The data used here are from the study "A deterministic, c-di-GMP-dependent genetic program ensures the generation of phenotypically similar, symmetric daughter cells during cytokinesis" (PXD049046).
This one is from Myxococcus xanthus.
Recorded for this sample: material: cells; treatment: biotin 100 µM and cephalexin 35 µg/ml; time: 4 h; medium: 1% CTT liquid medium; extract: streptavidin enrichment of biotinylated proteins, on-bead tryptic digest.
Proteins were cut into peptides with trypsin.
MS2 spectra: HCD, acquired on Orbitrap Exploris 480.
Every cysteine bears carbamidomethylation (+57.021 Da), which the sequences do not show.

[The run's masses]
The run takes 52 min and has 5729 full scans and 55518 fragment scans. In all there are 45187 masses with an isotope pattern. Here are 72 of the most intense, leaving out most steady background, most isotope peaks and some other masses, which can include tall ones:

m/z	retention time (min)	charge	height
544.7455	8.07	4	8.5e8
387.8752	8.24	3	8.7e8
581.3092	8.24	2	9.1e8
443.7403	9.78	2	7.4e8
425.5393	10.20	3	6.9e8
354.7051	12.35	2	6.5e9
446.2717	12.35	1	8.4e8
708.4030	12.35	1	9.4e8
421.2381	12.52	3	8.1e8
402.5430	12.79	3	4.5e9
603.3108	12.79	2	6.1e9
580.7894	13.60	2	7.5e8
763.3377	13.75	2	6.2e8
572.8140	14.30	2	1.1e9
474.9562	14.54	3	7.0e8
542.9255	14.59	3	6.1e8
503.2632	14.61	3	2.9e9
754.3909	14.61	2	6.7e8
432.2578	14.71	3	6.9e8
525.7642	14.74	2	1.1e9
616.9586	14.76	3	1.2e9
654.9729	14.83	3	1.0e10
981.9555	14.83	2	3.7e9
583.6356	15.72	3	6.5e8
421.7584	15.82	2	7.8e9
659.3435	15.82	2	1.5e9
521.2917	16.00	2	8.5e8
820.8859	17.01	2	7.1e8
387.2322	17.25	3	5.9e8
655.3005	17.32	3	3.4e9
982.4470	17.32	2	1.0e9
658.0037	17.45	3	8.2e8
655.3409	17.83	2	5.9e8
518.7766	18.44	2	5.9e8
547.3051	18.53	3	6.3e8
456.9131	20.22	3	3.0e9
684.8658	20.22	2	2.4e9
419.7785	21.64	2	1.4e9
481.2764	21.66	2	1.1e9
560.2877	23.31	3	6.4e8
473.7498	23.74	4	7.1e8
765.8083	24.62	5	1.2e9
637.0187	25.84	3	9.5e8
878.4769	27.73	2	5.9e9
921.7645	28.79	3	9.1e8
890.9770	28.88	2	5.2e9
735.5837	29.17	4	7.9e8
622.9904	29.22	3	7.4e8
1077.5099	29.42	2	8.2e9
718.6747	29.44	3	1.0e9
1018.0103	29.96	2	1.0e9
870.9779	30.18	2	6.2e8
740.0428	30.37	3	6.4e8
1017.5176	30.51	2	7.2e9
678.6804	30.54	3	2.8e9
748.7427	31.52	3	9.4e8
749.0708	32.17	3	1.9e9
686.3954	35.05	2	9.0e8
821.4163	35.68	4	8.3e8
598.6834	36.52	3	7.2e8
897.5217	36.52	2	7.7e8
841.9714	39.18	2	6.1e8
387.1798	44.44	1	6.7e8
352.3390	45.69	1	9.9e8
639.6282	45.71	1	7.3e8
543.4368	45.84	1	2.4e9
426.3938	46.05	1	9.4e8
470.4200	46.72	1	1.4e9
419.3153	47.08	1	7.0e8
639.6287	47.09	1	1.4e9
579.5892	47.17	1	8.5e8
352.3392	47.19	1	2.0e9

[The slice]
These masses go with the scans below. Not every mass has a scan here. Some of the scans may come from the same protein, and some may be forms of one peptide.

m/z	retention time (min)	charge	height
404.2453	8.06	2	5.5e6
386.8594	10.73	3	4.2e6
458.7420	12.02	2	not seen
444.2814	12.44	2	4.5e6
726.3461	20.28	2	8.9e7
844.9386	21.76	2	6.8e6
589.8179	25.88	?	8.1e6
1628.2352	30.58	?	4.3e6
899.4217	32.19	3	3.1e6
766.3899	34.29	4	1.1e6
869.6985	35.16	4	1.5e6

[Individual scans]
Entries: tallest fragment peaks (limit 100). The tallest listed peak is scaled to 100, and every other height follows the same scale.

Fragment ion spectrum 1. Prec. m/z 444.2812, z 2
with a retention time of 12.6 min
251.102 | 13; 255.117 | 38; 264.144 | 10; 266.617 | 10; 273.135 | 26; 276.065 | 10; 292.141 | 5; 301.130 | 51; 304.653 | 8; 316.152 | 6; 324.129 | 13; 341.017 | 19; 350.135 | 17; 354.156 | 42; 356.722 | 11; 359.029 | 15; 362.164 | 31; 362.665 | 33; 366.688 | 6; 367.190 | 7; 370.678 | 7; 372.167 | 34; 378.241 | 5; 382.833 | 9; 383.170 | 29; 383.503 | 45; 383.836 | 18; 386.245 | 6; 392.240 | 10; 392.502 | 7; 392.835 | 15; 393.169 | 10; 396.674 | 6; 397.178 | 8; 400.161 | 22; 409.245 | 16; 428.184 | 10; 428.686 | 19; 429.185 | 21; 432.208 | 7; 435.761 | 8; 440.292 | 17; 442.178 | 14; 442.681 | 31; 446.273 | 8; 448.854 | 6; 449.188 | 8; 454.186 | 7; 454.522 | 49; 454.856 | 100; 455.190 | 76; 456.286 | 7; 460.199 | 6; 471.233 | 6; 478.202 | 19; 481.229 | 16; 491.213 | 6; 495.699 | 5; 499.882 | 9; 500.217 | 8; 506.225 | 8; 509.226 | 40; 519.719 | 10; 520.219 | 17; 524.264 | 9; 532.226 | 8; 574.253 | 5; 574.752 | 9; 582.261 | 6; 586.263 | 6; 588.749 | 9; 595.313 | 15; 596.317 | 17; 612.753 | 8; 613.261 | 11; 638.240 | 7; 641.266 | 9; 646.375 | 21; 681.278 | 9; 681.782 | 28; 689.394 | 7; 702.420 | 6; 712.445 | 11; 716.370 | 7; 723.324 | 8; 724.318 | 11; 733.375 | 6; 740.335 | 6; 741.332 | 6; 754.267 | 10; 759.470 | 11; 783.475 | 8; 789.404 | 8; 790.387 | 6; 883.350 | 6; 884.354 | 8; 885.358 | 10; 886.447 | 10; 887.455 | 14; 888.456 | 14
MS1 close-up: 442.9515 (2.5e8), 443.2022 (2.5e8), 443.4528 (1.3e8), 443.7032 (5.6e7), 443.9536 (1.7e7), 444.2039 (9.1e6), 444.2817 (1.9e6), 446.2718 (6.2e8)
Peaks accounted for: 646.375 = y6 | 759.470 = y7 +I | 456.286 = b4 | 435.761 = p-NH3²⁺
Proposed peptides:
  KIVDIATK (90%)

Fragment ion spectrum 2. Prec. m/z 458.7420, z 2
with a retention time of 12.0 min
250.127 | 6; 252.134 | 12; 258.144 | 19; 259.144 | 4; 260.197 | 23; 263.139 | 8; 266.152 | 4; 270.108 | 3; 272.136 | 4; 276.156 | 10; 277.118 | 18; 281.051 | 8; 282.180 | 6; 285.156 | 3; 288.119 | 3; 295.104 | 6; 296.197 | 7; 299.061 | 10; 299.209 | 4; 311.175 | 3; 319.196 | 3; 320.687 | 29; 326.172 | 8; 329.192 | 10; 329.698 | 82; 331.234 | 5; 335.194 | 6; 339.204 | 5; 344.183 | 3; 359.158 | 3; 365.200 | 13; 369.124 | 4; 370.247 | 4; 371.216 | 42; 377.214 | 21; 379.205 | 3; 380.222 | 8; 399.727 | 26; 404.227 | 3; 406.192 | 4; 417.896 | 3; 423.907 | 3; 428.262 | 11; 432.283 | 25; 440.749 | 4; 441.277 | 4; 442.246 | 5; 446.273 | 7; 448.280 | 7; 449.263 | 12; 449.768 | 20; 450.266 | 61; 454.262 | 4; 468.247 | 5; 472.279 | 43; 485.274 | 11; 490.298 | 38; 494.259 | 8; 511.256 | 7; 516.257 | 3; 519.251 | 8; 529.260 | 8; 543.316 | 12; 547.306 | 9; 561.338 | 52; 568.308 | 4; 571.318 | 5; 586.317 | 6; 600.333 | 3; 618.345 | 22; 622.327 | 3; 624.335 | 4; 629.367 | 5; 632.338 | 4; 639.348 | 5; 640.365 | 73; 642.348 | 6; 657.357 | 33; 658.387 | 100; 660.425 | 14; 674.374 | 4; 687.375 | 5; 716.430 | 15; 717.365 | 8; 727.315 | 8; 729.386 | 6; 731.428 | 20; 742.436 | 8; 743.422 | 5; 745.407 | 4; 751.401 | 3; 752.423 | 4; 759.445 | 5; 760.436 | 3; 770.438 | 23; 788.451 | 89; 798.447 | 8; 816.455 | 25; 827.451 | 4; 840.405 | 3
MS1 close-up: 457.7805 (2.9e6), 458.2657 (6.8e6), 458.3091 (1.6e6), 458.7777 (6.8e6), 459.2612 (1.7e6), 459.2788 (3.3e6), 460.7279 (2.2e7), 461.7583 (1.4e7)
Peaks accounted for: 276.156 = y2 +EK | 472.279 = y4 +PV | 543.316 = y5 +A | 640.365 = y6 +P | 320.687 = y6²⁺ | 277.118 = b2 +FE | 258.144 = y2-H2O | 454.262 = y4-H2O | 751.401 = y7-H2O
Proposed peptides:
  FEPAPVEK (98%)
Looks chimeric with: KGLADTALK (2+, m/z 458.78): 260.197 = y2 | 299.209 = b3 | 331.234 = y3 | 370.247 = b4 | 432.283 = y4 | 485.274 = b5 | 547.306 = y5 | 586.317 = b6 | 618.345 = y6 | 657.357 = b7 | 731.428 = y7 | 770.438 = b8 | 788.451 = y8

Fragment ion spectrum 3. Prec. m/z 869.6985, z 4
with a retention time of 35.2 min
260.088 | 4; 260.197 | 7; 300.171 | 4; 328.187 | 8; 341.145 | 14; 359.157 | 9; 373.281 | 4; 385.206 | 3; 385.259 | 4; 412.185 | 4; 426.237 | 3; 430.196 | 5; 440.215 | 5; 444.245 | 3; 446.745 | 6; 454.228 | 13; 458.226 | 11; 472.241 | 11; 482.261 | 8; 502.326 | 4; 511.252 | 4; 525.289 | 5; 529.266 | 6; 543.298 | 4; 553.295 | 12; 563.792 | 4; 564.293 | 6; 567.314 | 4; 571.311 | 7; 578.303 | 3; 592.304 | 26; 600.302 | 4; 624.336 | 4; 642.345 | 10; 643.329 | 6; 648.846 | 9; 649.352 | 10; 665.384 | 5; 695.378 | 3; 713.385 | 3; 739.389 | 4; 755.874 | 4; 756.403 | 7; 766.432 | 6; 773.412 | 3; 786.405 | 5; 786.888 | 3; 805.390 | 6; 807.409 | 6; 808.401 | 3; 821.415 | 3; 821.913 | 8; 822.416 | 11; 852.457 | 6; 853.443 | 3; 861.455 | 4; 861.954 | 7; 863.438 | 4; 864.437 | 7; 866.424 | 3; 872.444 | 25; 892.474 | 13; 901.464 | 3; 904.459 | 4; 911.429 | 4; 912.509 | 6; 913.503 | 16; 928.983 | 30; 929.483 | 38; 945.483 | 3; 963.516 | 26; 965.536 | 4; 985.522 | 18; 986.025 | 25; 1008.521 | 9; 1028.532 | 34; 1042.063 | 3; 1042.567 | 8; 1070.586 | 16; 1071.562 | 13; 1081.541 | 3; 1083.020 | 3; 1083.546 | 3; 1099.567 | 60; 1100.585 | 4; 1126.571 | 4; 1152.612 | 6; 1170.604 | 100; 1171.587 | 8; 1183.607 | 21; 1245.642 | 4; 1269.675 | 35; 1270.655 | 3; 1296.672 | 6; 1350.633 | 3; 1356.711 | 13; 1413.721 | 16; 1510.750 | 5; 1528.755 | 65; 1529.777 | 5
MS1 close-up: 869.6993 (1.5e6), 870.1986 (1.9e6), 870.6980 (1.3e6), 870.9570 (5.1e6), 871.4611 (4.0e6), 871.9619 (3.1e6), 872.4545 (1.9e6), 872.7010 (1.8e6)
Peaks accounted for: none made
Proposed peptides: unidentified

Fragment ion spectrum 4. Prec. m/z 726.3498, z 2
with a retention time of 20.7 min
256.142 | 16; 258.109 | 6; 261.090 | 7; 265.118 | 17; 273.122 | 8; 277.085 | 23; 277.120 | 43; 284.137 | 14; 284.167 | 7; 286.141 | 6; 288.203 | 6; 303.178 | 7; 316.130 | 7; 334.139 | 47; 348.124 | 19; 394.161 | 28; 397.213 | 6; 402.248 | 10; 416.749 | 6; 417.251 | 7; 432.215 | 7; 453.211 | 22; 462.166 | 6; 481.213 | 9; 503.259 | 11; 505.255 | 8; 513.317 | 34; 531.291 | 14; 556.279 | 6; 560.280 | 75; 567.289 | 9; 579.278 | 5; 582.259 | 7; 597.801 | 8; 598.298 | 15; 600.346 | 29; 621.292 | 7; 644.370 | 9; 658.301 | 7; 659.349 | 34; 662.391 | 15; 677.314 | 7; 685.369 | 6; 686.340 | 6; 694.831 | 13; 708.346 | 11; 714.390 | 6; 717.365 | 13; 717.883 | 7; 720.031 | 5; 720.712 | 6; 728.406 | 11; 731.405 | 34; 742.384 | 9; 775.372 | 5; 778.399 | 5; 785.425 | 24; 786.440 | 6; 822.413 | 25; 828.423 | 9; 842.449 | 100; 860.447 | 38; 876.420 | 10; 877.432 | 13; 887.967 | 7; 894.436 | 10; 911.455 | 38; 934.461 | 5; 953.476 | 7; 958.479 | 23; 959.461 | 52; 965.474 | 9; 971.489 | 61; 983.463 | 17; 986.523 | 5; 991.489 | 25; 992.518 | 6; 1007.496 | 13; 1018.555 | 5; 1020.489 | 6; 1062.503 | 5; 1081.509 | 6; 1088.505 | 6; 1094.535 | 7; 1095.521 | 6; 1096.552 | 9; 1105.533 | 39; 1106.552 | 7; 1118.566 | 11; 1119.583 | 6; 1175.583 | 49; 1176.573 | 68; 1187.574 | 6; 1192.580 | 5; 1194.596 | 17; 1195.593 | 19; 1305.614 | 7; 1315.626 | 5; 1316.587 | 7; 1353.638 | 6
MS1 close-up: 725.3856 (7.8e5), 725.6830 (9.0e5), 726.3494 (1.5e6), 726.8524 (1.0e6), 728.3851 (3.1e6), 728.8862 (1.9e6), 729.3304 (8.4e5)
Peaks accounted for: 303.178 = y2 +QR | 513.317 = y4 +PL | 600.346 = y5 +S | 728.406 = y6 +Q | 785.425 = y7 +G | 842.449 = y8 +G | 971.489 = y9 +E | 1118.566 = y10 +F | 1175.583 = y11 +G | 277.120 = b2 +FE | 334.139 = b3 +G | 481.213 = b4 +F | 953.476 = y9-H2O | 316.130 = b3-H2O | 453.211 = a4 | 273.122 = int. GQS
Proposed peptides:
  FEGFEGGQSPLQR (99%)

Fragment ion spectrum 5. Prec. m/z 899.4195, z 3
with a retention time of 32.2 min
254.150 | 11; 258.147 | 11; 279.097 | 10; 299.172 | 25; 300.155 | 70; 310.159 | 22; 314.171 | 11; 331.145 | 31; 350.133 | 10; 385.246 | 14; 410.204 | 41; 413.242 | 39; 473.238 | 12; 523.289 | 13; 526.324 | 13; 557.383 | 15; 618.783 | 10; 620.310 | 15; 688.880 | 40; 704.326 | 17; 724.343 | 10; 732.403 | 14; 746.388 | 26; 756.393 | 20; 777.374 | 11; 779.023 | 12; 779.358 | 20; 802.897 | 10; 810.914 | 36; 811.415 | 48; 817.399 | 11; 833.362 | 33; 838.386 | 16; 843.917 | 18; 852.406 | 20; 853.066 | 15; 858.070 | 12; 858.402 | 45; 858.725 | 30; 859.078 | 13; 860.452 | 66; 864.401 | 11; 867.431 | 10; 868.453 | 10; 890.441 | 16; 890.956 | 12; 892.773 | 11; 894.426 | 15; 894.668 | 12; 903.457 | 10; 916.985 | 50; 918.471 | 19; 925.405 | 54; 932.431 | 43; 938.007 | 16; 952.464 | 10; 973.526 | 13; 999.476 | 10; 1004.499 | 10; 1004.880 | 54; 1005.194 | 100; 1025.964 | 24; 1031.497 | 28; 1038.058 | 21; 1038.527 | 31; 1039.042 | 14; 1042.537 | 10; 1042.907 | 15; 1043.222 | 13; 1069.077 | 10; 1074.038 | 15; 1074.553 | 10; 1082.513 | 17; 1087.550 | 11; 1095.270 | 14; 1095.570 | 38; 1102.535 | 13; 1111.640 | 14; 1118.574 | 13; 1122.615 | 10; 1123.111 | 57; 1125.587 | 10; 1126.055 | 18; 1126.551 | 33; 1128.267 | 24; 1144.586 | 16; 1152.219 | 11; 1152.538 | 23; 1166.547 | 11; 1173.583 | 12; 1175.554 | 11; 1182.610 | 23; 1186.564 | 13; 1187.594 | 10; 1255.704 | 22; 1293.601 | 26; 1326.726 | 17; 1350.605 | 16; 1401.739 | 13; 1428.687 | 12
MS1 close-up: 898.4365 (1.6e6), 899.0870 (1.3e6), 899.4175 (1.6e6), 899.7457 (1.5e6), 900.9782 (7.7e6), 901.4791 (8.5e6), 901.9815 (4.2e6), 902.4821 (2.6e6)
Peaks accounted for: none made
Proposed peptides: no confident match

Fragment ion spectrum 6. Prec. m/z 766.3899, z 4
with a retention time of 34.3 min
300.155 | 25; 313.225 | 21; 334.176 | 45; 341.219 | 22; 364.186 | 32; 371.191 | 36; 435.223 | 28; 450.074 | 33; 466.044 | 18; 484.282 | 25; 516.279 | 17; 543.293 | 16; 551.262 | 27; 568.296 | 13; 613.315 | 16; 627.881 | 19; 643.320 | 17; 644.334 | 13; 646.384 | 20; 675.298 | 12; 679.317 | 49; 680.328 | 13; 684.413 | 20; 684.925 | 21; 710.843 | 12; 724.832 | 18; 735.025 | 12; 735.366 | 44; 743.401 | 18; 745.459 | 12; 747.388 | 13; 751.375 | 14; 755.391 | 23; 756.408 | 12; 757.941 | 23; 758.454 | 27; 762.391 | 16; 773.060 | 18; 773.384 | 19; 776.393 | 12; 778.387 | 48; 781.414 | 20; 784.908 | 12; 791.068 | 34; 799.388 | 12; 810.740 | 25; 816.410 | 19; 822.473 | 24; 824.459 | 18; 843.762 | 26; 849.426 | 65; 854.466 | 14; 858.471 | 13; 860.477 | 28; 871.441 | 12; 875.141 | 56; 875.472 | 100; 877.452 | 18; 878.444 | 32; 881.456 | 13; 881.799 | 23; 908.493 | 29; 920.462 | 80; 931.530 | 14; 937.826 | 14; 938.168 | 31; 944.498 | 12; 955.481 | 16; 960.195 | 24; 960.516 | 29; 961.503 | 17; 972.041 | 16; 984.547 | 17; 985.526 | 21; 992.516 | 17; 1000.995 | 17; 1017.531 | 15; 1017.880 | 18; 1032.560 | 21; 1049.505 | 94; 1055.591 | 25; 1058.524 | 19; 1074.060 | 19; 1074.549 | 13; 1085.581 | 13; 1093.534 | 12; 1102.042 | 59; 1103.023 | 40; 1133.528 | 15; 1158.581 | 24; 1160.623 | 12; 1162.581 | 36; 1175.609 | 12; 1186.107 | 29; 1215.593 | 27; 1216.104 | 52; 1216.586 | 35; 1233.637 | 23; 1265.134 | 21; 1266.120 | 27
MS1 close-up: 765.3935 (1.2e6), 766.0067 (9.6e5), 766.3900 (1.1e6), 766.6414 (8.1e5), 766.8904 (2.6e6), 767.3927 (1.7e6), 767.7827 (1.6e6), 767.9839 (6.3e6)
Peaks accounted for: 646.384 = y5 | 745.459 = y6 +V | 931.530 = y8 +AD | 1032.560 = y9 +T | 1160.623 = y11 +GA | 747.388 = y14²⁺ +FDA | 1000.995 = y18²⁺ | 1058.524 = y19²⁺ +D | 735.025 = y20³⁺ +S | 1158.581 = y21²⁺ +L | 1215.593 = y22²⁺ +N | 810.740 = y22³⁺ | 1265.134 = y23²⁺ +V | 843.762 = y23³⁺ | 364.186 = b3 +TVY | 435.223 = b4 +A | 860.477 = b8 | 1175.609 = b11 +SDL | 1102.042 = b21²⁺ | 1085.581 = y10-H2O | 543.293 = y10-H2O²⁺ | 871.441 = y16-NH3²⁺ | 1049.505 = y19-H2O²⁺ | 516.279 = b5-H2O | 776.393 = b14-H2O²⁺ | 1093.534 = b21-NH3²⁺ | 334.176 = int. VYA | 371.191 = int. LEQ | 1216.104 = y22²⁺ isotope
Proposed peptides:
  TVYAVVNLSDLEQHFDAGATADVETLRK (99%)

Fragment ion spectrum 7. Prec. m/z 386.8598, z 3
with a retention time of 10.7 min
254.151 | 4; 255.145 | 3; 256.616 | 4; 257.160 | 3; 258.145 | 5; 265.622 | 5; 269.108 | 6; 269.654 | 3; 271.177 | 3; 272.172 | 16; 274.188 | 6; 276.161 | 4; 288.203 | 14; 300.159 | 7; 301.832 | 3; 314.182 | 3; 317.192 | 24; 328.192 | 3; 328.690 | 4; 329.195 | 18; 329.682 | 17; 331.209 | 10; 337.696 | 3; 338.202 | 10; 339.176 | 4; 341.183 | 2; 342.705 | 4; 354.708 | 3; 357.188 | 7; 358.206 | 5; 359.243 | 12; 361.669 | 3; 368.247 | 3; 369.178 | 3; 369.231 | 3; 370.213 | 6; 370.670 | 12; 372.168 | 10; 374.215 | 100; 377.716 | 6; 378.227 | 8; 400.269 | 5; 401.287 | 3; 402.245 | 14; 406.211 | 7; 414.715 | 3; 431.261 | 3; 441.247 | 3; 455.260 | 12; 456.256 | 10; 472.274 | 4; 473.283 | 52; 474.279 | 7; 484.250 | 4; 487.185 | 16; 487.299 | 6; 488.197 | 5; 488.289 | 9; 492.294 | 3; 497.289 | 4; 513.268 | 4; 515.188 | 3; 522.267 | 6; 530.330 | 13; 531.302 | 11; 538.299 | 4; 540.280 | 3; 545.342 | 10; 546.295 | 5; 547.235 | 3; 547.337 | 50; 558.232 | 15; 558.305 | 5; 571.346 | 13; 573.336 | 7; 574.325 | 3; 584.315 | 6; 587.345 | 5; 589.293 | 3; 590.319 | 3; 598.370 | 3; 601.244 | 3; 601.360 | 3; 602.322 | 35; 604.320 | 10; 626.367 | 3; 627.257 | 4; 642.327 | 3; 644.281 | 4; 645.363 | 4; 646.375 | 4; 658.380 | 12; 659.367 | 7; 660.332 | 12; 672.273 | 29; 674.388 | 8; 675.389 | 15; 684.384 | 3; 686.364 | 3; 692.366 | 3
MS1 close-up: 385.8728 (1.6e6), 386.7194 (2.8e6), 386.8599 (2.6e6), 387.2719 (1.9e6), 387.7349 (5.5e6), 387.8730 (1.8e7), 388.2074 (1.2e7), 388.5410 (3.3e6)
Peaks accounted for: 317.192 = y3 +AAR | 374.215 = y4 +G | 487.299 = y5 +I | 372.168 = b3 +AHY | 558.232 = b5 +DA | 672.273 = b6 +N | 357.188 = y4-NH3 | 584.315 = y6-NH3 | 644.281 = a6
Proposed peptides:
  AHYDANIGAAR (99%)

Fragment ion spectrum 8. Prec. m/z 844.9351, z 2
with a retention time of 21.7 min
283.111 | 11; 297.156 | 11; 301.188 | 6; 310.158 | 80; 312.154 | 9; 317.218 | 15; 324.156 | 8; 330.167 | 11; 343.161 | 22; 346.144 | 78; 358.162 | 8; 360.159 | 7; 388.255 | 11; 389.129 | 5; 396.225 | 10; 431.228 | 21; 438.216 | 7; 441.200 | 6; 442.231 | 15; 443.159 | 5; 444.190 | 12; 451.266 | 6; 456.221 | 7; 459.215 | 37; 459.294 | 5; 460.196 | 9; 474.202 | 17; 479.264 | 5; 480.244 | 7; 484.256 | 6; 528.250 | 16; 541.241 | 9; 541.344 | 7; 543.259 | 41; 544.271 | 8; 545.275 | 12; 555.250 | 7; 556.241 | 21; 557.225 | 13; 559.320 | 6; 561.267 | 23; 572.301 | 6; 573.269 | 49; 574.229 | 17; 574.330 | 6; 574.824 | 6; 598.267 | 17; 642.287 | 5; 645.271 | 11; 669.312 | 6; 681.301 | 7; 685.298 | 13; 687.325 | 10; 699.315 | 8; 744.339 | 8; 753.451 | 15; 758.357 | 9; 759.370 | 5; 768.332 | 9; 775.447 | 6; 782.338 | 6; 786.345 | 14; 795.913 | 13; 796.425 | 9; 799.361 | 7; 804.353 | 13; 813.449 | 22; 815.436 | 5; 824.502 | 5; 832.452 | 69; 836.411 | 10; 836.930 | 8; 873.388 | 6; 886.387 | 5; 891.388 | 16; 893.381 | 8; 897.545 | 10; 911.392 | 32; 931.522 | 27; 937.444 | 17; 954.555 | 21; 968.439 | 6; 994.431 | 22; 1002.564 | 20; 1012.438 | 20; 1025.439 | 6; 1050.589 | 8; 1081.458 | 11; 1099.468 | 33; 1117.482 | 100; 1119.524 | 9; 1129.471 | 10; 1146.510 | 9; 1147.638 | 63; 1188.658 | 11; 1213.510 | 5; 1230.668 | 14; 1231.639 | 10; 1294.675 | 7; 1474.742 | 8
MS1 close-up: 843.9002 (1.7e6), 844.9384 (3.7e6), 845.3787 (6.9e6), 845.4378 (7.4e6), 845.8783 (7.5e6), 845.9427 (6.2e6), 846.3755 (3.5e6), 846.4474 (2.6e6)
Peaks accounted for: 317.218 = y3 +IGK | 388.255 = y4 +A | 459.294 = y5 +A | 832.452 = y9 | 931.522 = y10 +V | 1002.564 = y11 +A | 1230.668 = y13 +LD | 1474.742 = y15 +DE | 330.167 = b3 +ITD | 459.215 = b4 +E | 572.301 = b5 +L | 687.325 = b6 +D | 758.357 = b7 +A | 815.436 = y9-NH3 | 312.154 = b3-H2O | 441.200 = b4-H2O | 669.312 = b6-H2O
Proposed peptides:
  ITDELDAVGNTTAAIGK (99%)

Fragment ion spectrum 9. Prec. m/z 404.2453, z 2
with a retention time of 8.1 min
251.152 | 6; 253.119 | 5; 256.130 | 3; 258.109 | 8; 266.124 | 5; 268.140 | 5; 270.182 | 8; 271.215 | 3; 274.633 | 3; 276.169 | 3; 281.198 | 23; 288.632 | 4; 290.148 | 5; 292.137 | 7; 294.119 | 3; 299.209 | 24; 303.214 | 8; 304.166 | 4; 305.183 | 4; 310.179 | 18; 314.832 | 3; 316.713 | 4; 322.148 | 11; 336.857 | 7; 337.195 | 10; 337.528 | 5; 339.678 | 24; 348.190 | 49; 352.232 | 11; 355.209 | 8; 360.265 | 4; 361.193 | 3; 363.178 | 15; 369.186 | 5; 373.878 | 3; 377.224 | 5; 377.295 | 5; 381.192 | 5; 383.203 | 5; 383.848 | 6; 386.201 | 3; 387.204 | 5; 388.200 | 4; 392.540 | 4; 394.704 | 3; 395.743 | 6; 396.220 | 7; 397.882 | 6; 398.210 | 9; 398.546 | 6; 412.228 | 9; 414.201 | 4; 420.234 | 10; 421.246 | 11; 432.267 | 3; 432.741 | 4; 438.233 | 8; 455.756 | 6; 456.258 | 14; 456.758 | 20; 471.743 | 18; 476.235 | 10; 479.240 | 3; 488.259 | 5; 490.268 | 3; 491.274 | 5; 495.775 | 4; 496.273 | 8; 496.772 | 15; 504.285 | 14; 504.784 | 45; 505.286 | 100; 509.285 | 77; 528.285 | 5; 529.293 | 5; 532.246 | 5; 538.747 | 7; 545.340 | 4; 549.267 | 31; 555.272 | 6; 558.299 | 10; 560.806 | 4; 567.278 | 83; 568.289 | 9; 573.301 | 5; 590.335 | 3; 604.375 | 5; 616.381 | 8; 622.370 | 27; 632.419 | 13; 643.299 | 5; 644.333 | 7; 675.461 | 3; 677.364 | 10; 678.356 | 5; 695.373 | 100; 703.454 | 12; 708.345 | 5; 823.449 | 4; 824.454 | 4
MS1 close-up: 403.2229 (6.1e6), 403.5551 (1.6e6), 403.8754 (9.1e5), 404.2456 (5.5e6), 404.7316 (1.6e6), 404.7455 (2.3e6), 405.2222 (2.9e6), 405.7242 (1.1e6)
Peaks accounted for: 355.209 = y3 +HAK | 412.228 = y4 +G | 509.285 = y5 +P | 622.370 = y6 +L | 299.209 = b3 +GKL | 590.335 = b6 +PGH | 281.198 = b3-H2O | 271.215 = a3
Proposed peptides:
  GKLPGHAK (90%)

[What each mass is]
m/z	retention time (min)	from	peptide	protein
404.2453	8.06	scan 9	GKLPGHAK	hppA
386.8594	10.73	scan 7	AHYDANIGAAR	Peptidase, M16 (Pitrilysin) family (Q1DBU7)
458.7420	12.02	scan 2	FEPAPVEK	Peptidase, M16 (Pitrilysin) family (Q1DBU7)
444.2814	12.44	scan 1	KIVDIATK	hppA
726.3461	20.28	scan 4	FEGFEGGQSPLQR	rplO
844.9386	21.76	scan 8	ITDELDAVGNTTAAIGK	hppA
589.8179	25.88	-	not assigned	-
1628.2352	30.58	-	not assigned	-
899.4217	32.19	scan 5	not assigned	-
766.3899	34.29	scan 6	TVYAVVNLSDLEQHFDAGATADVETLRK	rplO
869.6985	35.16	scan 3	not assigned	-

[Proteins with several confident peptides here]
- Scans 1, 8 and 9: 3 peptides of Putative K(+)-stimulated pyrophosphate-energized sodium pump (hppA, Q1DBQ0). These scans cover residues 454-470, 567-574 and 638-645 of its 692 residues.
- Scans 2 and 7: 2 peptides of Peptidase, M16 (Pitrilysin) family (MXAN_1624, Q1DBU7). These scans cover residues 223-233 and 242-249 of its 473 residues.
- Scans 4 and 6: 2 peptides of Large ribosomal subunit protein uL15 (rplO, Q1D756). These scans cover residues 48-60 and 73-100 of its 175 residues.